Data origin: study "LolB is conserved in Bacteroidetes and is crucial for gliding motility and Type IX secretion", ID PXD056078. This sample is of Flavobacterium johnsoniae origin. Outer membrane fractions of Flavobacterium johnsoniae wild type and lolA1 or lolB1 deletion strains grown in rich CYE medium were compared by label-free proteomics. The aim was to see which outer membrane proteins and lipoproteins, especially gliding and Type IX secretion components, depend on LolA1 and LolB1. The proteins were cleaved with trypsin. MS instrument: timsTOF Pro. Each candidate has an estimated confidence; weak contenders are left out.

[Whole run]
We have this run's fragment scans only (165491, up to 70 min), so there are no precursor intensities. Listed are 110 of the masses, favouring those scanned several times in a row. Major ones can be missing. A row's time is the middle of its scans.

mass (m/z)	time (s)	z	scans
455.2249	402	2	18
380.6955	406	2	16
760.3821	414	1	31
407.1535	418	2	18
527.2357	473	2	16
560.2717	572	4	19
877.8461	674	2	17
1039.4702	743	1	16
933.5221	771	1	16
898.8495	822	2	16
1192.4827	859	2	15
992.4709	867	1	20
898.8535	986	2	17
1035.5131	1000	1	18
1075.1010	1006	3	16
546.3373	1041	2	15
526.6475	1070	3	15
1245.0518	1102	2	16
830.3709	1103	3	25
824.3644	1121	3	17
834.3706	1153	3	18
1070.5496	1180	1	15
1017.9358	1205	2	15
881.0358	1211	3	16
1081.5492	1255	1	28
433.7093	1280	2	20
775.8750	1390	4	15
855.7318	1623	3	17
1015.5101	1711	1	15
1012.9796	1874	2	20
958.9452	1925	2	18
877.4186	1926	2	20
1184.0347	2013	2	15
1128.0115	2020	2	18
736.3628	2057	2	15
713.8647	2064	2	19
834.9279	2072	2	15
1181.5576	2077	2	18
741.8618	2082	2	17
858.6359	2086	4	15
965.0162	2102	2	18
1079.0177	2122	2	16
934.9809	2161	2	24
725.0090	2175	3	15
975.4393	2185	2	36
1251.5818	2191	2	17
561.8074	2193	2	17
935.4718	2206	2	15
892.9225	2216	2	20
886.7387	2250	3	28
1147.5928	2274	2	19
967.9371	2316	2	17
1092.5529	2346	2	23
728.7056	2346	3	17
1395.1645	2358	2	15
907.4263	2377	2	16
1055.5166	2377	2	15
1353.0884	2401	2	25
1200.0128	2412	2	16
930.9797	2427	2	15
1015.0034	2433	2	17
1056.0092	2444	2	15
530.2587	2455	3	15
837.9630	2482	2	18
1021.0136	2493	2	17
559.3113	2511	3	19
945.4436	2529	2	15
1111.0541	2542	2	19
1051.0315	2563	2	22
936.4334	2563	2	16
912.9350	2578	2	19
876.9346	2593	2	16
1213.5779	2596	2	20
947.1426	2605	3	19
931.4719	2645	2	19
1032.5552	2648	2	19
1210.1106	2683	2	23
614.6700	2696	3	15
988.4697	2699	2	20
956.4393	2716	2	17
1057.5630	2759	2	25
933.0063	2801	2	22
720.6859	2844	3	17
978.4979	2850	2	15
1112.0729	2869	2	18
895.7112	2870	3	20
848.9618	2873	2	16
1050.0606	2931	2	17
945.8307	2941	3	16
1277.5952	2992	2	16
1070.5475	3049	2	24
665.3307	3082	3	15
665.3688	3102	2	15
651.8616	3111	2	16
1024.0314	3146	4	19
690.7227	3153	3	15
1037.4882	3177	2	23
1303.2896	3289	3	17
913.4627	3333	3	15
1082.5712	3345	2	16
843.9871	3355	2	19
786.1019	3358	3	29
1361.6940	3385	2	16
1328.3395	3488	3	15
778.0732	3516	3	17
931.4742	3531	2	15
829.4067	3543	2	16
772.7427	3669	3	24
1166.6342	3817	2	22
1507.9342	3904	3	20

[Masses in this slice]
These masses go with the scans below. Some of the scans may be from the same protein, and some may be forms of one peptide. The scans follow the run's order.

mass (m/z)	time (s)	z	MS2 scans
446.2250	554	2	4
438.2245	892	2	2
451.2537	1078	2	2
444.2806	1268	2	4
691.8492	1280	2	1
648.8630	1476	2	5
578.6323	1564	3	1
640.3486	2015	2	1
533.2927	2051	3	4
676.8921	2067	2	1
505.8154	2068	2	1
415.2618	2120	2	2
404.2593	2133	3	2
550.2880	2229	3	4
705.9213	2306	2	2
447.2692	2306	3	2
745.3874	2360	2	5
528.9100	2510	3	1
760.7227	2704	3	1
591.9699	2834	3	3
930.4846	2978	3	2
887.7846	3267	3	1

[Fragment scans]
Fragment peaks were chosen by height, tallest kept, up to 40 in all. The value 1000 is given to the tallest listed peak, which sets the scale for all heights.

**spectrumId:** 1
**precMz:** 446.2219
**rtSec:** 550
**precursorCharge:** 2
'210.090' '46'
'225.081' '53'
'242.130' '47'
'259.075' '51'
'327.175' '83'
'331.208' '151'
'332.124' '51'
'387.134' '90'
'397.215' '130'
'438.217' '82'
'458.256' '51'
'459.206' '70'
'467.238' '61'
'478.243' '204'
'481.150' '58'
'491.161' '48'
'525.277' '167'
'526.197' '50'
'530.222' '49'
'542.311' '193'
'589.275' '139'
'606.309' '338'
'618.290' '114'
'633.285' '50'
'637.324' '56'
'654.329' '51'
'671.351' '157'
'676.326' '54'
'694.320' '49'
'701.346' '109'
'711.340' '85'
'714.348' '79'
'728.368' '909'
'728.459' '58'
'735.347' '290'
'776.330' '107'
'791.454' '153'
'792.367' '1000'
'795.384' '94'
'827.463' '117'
Peak annotations: 331.208 (y3); 478.243 (y4); 606.309 (y5); 735.347 (y6); 792.367 (y7); 589.275 (y5-NH3); 671.351 (y6-CH4SO); 728.368 (y7-CH4SO)
Leading candidate: VGEQM(ox)VGR
Confidence: 99%
Other candidates: none close

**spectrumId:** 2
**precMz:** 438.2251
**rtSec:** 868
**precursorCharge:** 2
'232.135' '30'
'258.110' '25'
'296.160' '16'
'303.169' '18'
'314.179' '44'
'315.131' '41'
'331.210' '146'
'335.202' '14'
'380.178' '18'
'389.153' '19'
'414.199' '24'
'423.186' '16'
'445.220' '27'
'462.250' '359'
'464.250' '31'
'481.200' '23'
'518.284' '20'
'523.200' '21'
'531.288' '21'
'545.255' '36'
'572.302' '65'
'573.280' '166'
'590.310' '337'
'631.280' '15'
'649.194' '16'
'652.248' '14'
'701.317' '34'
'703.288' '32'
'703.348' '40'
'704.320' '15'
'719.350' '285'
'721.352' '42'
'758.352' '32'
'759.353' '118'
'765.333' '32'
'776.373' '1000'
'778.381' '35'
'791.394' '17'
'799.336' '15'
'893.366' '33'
Compared with scan 1, the neutral mass is about 15.99 Da lighter. The peaks in common include scan 1's y3. Shifted by that mass: that scan's y4 to 462.250, y5 to 590.310, y6 to 719.350, y7 to 776.373.
Peak annotations: 331.210 (y3); 462.250 (y4); 590.310 (y5); 719.350 (y6); 776.373 (y7); 414.199 (b4); 314.179 (y3-NH3); 445.220 (y4-NH3); 573.280 (y5-NH3); 758.352 (y7-H2O); 759.353 (y7-NH3); 380.178 (y7-NH3^2); 258.110 (internal EQ); 315.131 (internal GEQ)
Leading candidate: VGEQMVGR
Confidence: 99%
Other candidates: none close

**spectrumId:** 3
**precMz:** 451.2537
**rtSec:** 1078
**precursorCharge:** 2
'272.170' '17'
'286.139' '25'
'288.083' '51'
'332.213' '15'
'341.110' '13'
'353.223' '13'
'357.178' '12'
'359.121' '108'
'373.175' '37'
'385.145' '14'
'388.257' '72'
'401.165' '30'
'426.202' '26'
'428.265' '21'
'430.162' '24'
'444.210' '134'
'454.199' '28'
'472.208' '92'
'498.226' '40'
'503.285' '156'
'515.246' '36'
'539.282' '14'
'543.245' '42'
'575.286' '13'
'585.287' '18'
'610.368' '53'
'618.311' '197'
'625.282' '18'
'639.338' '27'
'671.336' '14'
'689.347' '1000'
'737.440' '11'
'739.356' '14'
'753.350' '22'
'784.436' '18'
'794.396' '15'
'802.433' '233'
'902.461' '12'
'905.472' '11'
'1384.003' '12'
Peak annotations: 388.257 (y4); 503.285 (y5); 618.311 (y6); 689.347 (y7); 802.433 (y8); 671.336 (y7-H2O); 286.139 (internal DGI); 288.083 (internal DDG); 357.178 (internal DGIA); 359.121 (internal ADDG); 401.165 (internal DDGI)
Leading candidate: VIADDGIAK
Confidence: 99%
Other candidates: none close

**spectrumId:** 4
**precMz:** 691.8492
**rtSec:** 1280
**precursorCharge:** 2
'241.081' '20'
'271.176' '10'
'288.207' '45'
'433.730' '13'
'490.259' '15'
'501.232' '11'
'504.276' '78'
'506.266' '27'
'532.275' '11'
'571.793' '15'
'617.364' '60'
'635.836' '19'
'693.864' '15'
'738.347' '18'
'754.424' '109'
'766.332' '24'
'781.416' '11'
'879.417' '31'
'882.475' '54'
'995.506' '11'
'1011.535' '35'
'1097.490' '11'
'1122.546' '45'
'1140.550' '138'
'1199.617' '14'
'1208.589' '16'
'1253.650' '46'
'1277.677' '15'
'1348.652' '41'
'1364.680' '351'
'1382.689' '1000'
Peak annotations: 288.207 (y2); 504.276 (y4); 617.364 (y5); 754.424 (y6); 882.475 (y7); 1011.535 (y8); 506.266 (y8^2); 1140.550 (y9); 1253.650 (y10); 766.332 (b6); 879.417 (b7); 1208.589 (b10); 271.176 (y2-NH3); 1122.546 (y9-H2O); 738.347 (a6); 1382.689 (prec)
Leading candidate: EIEEQHLSEIR
Confidence: 99%
Other candidates: none close

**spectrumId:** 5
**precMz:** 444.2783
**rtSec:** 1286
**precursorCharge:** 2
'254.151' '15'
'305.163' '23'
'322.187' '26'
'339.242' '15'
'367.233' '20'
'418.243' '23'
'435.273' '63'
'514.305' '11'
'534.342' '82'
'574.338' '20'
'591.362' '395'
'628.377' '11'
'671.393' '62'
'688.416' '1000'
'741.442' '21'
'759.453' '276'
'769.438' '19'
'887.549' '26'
Peak annotations: 322.187 (y2); 435.273 (y3); 534.342 (y4); 591.362 (y5); 688.416 (y6); 759.453 (y7); 305.163 (y2-NH3); 418.243 (y3-NH3); 574.338 (y5-NH3); 671.393 (y6-NH3); 887.549 (prec); 254.151 (internal PGV); 367.233 (internal PGVI); 514.305 (internal PGVIF)
Leading candidate: KAPGVIFR
Confidence: 99%
Other candidates: none close

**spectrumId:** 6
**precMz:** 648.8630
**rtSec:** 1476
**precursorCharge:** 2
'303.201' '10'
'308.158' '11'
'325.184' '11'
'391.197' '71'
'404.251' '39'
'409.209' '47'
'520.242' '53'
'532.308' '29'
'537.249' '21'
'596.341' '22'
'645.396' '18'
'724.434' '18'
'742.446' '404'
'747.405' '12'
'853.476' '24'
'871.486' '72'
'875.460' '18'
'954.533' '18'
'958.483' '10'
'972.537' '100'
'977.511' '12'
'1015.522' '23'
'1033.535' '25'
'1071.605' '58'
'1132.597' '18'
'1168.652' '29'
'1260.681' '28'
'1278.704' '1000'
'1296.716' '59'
Peak annotations: 303.201 (y3); 404.251 (y4); 532.308 (y5); 645.396 (y6); 742.446 (y7); 871.486 (y8); 972.537 (y9); 1071.605 (y10); 1168.652 (y11); 325.184 (b3); 724.434 (y7-H2O); 853.476 (y8-H2O); 954.533 (y9-H2O); 308.158 (b3-NH3); 409.209 (b4-NH3); 747.405 (b7-H2O); 875.460 (b8-H2O); 1033.535 (b10-H2O); 1132.597 (b11-H2O); 1296.716 (prec); 596.341 (internal PLQTGV)
Leading candidate: QPVTEPLQTGVK
Confidence: 99%
Other candidates: none close

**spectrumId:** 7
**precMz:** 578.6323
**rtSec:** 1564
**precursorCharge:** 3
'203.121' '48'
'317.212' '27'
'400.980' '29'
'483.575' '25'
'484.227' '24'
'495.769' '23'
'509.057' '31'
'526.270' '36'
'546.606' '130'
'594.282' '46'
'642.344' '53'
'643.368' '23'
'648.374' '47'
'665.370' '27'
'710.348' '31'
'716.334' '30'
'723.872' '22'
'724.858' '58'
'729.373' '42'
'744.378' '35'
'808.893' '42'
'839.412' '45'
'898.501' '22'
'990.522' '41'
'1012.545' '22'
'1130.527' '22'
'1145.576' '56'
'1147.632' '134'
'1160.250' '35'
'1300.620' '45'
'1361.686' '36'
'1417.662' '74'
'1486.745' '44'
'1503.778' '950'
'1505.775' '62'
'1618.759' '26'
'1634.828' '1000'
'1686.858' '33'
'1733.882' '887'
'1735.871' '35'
Peak annotations: 317.212 (y3); 665.370 (y6); 990.522 (y9); 495.769 (y9^2); 642.344 (y11^2); 723.872 (y12^2); 1503.778 (y13); 1634.828 (y14); 1417.662 (b12); 1486.745 (y13-NH3); 808.893 (y14-H2O^2); 526.270 (b9-H2O^2); 203.121 (a2); 1733.882 (prec)
Leading candidate: VMGYHRPVESFNIGK
Confidence: 99%
Other candidates: none close

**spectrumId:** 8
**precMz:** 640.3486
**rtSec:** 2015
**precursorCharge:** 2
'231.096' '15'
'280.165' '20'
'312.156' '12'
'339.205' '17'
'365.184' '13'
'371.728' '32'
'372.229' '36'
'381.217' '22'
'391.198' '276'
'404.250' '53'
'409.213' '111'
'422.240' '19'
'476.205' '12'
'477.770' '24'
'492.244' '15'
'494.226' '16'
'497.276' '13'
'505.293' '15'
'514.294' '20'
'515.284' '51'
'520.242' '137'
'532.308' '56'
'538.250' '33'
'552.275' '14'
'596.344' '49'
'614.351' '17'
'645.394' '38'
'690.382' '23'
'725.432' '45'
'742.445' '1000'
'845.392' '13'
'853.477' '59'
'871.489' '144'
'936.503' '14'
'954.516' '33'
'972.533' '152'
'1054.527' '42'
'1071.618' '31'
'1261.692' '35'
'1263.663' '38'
Relative to scan 6, the neutral mass is about 17.03 Da lighter. Shared peaks include that scan's y4, y5, y6, y7, y8 and y9.
Peak annotations: 404.250 (y4); 532.308 (y5); 645.394 (y6); 742.445 (y7); 371.728 (y7^2); 871.489 (y8); 972.533 (y9); 409.213 (b4); 538.250 (b5); 514.294 (y5-H2O); 515.284 (y5-NH3); 853.477 (y8-H2O); 954.516 (y9-H2O); 477.770 (y9-H2O^2); 391.198 (b4-H2O); 520.242 (b5-H2O); 280.165 (a3); 231.096 (internal TE); 339.205 (internal PLQ); 596.344 (internal PLQTGV)
Leading candidate: (pyro)-QPVTEPLQTGVK
Confidence: 99%
Other candidates: none close

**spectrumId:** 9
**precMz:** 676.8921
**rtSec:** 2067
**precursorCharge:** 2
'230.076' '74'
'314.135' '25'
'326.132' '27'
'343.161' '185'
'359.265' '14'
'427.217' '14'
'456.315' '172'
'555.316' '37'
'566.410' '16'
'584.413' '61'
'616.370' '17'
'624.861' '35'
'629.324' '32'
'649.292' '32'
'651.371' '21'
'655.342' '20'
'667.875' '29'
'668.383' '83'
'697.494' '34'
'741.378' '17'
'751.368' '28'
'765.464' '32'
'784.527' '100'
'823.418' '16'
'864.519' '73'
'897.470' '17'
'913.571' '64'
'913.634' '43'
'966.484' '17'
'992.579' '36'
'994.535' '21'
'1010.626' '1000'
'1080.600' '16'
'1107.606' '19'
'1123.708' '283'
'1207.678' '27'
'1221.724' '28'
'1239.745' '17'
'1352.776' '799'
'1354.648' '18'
Peak annotations: 359.265 (y3); 456.315 (y4); 584.413 (y5); 697.494 (y6); 784.527 (y7); 913.571 (y8); 1010.626 (y9); 1123.708 (y10); 230.076 (b2); 343.161 (b3); 897.470 (b8); 1107.606 (b10); 1221.724 (y11-NH3); 326.132 (b3-NH3); 751.368 (b7-H2O); 668.383 (prec-NH3^2); 1352.776 (prec); 314.135 (internal PES); 427.217 (internal LPES); 555.316 (internal PESIK)
Leading candidate: NDLPESIKPIVK
Confidence: 99%
Other candidates: none close

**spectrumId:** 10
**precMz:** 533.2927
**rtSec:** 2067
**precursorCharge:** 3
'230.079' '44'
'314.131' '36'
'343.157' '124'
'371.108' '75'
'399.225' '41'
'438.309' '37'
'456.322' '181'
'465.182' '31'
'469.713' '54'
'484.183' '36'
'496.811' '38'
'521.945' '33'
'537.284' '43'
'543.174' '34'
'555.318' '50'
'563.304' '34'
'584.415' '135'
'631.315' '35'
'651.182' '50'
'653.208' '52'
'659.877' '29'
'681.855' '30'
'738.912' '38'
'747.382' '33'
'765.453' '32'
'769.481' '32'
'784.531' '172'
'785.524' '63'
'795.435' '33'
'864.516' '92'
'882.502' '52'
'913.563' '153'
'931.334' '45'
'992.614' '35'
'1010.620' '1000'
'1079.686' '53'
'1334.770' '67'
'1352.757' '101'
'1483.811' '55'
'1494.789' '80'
Relative to scan 9, this peptide measures about 245.09 Da heavier. Shared peaks include that scan's y4, y5, y7, y8 and y9.
Peak annotations: 456.322 (y4); 584.415 (y5); 784.531 (y7); 913.563 (y8); 1010.620 (y9); 1352.757 (y12); 1483.811 (y13); 438.309 (y4-H2O); 992.614 (y9-H2O); 496.811 (y9-H2O^2); 1334.770 (y12-H2O); 314.131 (internal PES); 343.157 (internal NDL)
Leading candidate: NMNDLPESIKPIVK
Confidence: 99%
Other candidates: none close

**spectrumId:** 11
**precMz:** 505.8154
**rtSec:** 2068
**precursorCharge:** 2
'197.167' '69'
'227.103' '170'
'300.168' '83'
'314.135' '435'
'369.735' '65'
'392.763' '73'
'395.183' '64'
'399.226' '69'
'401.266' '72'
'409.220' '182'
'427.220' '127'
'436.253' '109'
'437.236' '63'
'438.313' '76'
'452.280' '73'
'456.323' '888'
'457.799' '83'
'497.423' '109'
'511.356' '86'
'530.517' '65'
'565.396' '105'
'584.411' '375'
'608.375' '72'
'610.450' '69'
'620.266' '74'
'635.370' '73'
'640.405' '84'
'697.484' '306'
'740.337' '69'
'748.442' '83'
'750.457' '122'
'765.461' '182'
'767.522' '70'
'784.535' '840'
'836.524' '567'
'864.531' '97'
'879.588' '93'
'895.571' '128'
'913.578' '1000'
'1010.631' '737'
Against scan 9, this peptide measures about 342.15 Da lighter. Recurring here: that scan's y4, y5, y6, y7 and y8. Moved by the same mass: that scan's b10 to 765.461 (b7 here).
Peak annotations: 456.323 (y4); 584.411 (y5); 697.484 (y6); 784.535 (y7); 392.763 (y7^2); 913.578 (y8); 227.103 (b2); 314.135 (b3); 427.220 (b4); 765.461 (b7); 864.531 (b8); 895.571 (y8-H2O); 399.226 (a4); 836.524 (a8); 1010.631 (prec)
Leading candidate: PESIKPIVK
Confidence: 99%
Other candidates: none close

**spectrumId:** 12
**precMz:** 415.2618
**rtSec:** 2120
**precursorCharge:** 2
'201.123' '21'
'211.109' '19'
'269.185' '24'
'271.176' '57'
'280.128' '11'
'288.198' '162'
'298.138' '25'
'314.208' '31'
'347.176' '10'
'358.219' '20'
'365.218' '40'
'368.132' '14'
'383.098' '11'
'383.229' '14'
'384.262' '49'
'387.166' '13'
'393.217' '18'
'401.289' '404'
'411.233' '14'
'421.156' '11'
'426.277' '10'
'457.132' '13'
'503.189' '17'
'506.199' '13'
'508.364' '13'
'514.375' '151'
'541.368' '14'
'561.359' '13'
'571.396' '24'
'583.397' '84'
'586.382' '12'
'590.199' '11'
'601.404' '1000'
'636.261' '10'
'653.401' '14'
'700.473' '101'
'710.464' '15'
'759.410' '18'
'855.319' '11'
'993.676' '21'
Peak annotations: 288.198 (y2); 401.289 (y3); 514.375 (y4); 601.404 (y5); 700.473 (y6); 271.176 (y2-NH3); 384.262 (y3-NH3); 583.397 (y5-H2O); 211.109 (b2-H2O); 298.138 (b3-H2O); 201.123 (a2); 314.208 (internal SLL)
Leading candidate: EVSLLLR
Confidence: 99%
Other candidates: none close

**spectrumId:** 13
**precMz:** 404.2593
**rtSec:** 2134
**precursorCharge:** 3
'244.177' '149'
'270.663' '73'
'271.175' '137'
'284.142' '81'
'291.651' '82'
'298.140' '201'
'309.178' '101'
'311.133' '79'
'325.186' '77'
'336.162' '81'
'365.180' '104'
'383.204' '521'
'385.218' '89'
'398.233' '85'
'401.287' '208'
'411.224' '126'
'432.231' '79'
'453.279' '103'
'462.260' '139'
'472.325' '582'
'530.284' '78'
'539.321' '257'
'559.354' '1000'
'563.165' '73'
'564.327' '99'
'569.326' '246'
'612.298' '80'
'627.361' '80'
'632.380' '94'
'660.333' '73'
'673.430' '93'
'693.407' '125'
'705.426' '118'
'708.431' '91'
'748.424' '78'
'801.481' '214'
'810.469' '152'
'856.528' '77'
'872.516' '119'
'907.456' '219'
Peak annotations: 401.287 (y3); 472.325 (y4); 559.354 (y5); 801.481 (y7); 872.516 (y8); 539.321 (b5); 810.469 (b8); 271.175 (y2-NH3); 453.279 (b9-H2O^2); 298.140 (internal PAE); 411.224 (internal PAEI)
Leading candidate: IKPAEISAILR
Confidence: 99%
Other candidates: none close

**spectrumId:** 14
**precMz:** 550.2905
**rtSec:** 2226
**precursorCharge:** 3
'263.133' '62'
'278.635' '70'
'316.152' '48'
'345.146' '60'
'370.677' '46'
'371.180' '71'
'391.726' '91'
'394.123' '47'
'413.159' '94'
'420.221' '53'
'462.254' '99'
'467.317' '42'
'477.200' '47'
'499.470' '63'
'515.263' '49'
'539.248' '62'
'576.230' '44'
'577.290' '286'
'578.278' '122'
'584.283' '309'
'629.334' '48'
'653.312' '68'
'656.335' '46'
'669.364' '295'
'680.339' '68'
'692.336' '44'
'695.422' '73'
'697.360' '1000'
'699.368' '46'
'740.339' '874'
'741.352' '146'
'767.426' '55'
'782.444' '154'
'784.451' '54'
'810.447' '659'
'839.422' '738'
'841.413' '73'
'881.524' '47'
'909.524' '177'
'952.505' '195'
Peak annotations: 462.254 (y4); 577.290 (y5); 740.339 (y6); 370.677 (y6^2); 839.422 (y7); 420.221 (y7^2); 952.505 (y8); 767.426 (y14^2); 584.283 (b6); 697.360 (b7); 810.447 (b8); 909.524 (b9); 680.339 (b7-NH3); 699.368 (b13-H2O^2); 881.524 (a9); 316.152 (internal DLS)
Leading candidate: DSGRPALIVYDDLSK
Confidence: 99%
Other candidates: none close

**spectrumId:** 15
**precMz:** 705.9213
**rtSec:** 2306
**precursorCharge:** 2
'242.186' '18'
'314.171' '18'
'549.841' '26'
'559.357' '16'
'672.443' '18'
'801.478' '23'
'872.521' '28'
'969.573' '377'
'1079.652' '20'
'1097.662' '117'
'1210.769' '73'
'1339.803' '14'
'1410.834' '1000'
Relative to scan 13, the neutral mass is about 200.07 Da heavier. Shared peaks include scan 13's y5, y7 and y8.
Peak annotations: 559.357 (y5); 672.443 (y6); 801.478 (y7); 872.521 (y8); 969.573 (y9); 1097.662 (y10); 1210.769 (y11); 1339.803 (y12); 314.171 (b3); 1079.652 (y10-H2O); 1410.834 (prec); 242.186 (internal IK)
Leading candidate: AEIKPAEISAILR
Confidence: 99%
Other candidates: none close

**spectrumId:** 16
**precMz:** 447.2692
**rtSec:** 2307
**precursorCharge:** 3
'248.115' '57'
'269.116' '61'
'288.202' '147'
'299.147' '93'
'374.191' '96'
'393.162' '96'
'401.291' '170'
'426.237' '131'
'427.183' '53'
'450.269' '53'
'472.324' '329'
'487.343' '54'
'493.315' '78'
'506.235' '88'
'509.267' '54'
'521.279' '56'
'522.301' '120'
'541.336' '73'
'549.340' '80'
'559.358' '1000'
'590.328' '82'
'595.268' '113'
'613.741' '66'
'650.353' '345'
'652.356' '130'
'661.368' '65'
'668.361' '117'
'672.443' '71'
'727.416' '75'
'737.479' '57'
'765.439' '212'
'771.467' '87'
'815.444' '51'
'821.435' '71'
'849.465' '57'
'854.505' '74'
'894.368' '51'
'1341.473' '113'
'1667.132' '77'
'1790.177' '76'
Compared with scan 13, the neutral mass is about 129.03 Da heavier. Shared peaks include that scan's y3, y4 and y5. Shifted by that mass: that scan's b5 to 668.361 (b6 here).
Peak annotations: 288.202 (y2); 401.291 (y3); 472.324 (y4); 559.358 (y5); 672.443 (y6); 549.340 (y10^2); 668.361 (b6); 541.336 (y5-H2O); 854.505 (y8-H2O); 450.269 (b4-H2O); 522.301 (b5-NH3); 650.353 (b6-H2O); 426.237 (b8-NH3^2)
Leading candidate: EIKPAEISAILR
Confidence: 99%
Other candidates: none close

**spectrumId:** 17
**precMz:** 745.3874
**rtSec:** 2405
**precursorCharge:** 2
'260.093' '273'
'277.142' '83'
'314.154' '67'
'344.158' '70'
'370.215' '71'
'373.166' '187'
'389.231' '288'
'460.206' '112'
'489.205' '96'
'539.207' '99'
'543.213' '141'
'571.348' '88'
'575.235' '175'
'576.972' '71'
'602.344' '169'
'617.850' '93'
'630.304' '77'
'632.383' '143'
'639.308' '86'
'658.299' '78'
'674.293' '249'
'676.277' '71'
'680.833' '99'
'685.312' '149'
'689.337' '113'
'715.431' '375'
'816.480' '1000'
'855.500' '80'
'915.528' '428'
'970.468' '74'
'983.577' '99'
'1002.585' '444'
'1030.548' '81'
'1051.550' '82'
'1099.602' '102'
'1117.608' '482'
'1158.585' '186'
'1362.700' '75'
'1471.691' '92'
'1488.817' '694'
Peak annotations: 602.344 (y5); 715.431 (y6); 816.480 (y7); 1002.585 (y9); 1117.608 (y10); 373.166 (b4); 575.235 (b6); 674.293 (b7); 1099.602 (y10-H2O)
Leading candidate: GSDLDSVTLNVIEK
Confidence: 90%
Other candidates: none close

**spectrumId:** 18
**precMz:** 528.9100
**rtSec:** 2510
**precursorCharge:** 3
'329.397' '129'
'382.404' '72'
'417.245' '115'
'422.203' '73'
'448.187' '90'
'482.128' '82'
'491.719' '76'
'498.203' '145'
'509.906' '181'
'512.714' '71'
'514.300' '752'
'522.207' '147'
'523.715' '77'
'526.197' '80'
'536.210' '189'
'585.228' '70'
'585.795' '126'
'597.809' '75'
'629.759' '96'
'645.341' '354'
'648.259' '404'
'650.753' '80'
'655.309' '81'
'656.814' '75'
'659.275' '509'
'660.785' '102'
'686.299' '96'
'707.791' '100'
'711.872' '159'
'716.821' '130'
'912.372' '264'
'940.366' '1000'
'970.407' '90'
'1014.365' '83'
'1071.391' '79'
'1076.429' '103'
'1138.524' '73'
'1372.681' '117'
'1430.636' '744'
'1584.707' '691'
Peak annotations: 417.245 (y3); 514.300 (y4); 645.341 (y5); 659.275 (y11^2); 1430.636 (y12); 940.366 (b9); 1584.707 (prec)
Leading candidate: GPIGGDLYEMPLER plus a potassium ion in place of a proton (+37.956 Da), site not determined
Confidence: 40%
Other candidates: something else (prob. 60%)

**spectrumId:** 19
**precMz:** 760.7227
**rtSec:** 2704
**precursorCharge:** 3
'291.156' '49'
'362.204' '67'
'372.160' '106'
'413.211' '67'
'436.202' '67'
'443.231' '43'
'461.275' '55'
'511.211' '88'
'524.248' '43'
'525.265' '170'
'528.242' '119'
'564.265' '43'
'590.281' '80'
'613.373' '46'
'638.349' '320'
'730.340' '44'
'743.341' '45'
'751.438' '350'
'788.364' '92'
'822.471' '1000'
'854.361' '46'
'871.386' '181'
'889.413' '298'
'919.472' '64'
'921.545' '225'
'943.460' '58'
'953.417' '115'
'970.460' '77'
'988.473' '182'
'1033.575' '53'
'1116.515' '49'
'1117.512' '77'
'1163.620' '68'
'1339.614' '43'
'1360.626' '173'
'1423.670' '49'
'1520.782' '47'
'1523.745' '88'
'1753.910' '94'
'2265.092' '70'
Peak annotations: 362.204 (y4); 525.265 (y5); 638.349 (y6); 751.438 (y7); 822.471 (y8); 921.545 (y9); 461.275 (y9^2); 1163.620 (y11); 413.211 (b4); 528.242 (b5); 788.364 (b7); 889.413 (b8); 988.473 (b9); 1117.512 (b10); 511.211 (b5-NH3); 871.386 (b8-H2O); 970.460 (b9-H2O); 590.281 (internal PYTVE)
Leading candidate: QGLNDPYTVENQVAIIYAGSK
Confidence: 99%
Other candidates: none close

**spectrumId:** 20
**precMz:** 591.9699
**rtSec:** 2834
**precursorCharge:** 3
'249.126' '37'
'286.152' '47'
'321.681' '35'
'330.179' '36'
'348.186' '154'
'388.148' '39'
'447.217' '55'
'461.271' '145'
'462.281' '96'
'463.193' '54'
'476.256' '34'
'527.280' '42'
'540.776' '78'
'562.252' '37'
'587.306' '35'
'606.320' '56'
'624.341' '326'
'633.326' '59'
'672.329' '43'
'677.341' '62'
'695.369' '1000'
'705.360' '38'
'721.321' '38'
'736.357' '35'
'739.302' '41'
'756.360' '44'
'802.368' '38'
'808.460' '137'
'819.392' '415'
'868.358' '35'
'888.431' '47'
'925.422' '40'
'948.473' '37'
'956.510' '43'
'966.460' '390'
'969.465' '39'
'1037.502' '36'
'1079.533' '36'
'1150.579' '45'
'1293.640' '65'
Peak annotations: 348.186 (y3); 461.271 (y4); 624.341 (y5); 695.369 (y6); 808.460 (y7); 633.326 (b5); 819.392 (b7); 966.460 (b8); 1079.533 (b9); 1150.579 (b10); 330.179 (y3-H2O); 606.320 (y5-H2O); 802.368 (b7-NH3); 705.360 (b12-NH3^2)
Leading candidate: VKEFEADFLAYLNSK
Confidence: 99%
Other candidates: none close

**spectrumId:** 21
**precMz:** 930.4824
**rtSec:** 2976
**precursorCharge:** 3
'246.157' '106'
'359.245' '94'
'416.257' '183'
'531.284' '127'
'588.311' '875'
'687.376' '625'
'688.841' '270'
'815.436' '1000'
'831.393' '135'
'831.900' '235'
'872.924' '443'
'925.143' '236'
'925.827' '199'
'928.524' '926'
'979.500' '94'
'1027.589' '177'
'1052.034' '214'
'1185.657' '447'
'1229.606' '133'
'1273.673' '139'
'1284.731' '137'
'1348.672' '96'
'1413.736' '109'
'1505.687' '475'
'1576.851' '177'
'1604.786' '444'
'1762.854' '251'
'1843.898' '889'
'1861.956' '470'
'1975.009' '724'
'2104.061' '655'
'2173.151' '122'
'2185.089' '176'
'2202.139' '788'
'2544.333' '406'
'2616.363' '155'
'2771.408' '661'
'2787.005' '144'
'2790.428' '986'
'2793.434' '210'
Peak annotations: 246.157 (y2); 359.245 (y3); 416.257 (y4); 531.284 (y5); 588.311 (y6); 687.376 (y7); 815.436 (y8); 928.524 (y9); 1027.589 (y10); 1185.657 (y12); 1284.731 (y13); 688.841 (b13^2); 1604.786 (b15); 831.393 (b16^2); 1762.854 (b17); 1975.009 (b19); 1052.034 (b20^2); 2202.139 (b21); 1229.606 (b12-H2O); 872.924 (b17-H2O^2); 1843.898 (b18-H2O); 979.500 (b19-NH3^2); 2185.089 (b21-NH3); 831.900 (b16^2 M+1)
Leading candidate: KQVEGFESGATLEEVGTVLQVGDGIAR
Confidence: 99%
Other candidates: none close

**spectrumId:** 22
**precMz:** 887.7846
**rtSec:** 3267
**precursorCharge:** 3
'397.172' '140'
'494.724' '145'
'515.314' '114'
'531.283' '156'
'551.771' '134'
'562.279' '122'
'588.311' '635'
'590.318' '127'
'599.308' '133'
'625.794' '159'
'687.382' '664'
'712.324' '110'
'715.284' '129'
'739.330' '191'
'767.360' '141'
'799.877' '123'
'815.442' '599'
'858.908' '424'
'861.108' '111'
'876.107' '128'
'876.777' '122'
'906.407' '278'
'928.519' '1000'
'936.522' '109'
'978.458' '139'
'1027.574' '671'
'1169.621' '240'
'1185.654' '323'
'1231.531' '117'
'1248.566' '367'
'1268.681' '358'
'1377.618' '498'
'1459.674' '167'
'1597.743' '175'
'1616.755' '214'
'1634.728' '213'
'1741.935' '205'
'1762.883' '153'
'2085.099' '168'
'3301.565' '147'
Compared with scan 21, the neutral mass is about 128.09 Da lighter. Recurring here: that scan's y5, y6, y7, y8, y9, y10 and y12. Moved by the same mass: that scan's b17 to 1634.728 (b16 here).
Peak annotations: 531.283 (y5); 588.311 (y6); 687.382 (y7); 815.442 (y8); 928.519 (y9); 1027.574 (y10); 1185.654 (y12); 1248.566 (b12); 1377.618 (b13); 1634.728 (b16); 397.172 (b4-NH3); 1231.531 (b12-NH3); 1459.674 (b14-NH3); 1616.755 (b16-H2O)
Leading candidate: QVEGFESGATLEEVGTVLQVGDGIAR
Confidence: 90%
Other candidates: none close

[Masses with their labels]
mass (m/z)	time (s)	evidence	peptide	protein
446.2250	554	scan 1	VGEQM(ox)VGR	atpA
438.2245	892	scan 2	VGEQMVGR	atpA
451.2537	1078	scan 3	VIADDGIAK	atpA
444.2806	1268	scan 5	KAPGVIFR	atpA
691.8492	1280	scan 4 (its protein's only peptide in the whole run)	EIEEQHLSEIR	Candidate beta-glycosyltransferase Glycosyltransferase family 2 (A5FN65) (rests on one peptide)
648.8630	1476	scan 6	QPVTEPLQTGVK	atpA
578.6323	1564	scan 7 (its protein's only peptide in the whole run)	VMGYHRPVESFNIGK	Uncharacterized protein (A5FCK5) (rests on one peptide)
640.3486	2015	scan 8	(pyro)-QPVTEPLQTGVK	atpA
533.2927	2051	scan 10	NMNDLPESIKPIVK	atpA
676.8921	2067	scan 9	NDLPESIKPIVK	atpA
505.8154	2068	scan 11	PESIKPIVK	atpA
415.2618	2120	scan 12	EVSLLLR	atpA
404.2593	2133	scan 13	IKPAEISAILR	atpA
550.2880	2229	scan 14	DSGRPALIVYDDLSK	atpA
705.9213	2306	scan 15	AEIKPAEISAILR	atpA
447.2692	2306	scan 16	EIKPAEISAILR	atpA
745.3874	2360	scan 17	GSDLDSVTLNVIEK	atpA
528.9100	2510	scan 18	GPIGGDLYEMPLER, carrying a potassium ion in place of a proton (+37.956 Da) at an undetermined site (only a guess)	atpA, if the peptide is right
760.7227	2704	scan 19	QGLNDPYTVENQVAIIYAGSK	atpA
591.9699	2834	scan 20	VKEFEADFLAYLNSK	atpA
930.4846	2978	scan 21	KQVEGFESGATLEEVGTVLQVGDGIAR	atpA
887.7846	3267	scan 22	QVEGFESGATLEEVGTVLQVGDGIAR	atpA

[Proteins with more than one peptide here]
- Scans 1, 2, 3, 5, 6, 8, 9, 10, 11, 12, 13, 14, 15, 16, 17, 19, 20, 21 and 22: 17 peptides of ATP synthase subunit alpha (atpA, A5FL34). These scans cover residues 2-41, 100-107, 134-153, 258-272, 279-285, 311-333, 424-437, 447-467 and 478-492 of its 525 residues. Scan 18 may belong here too.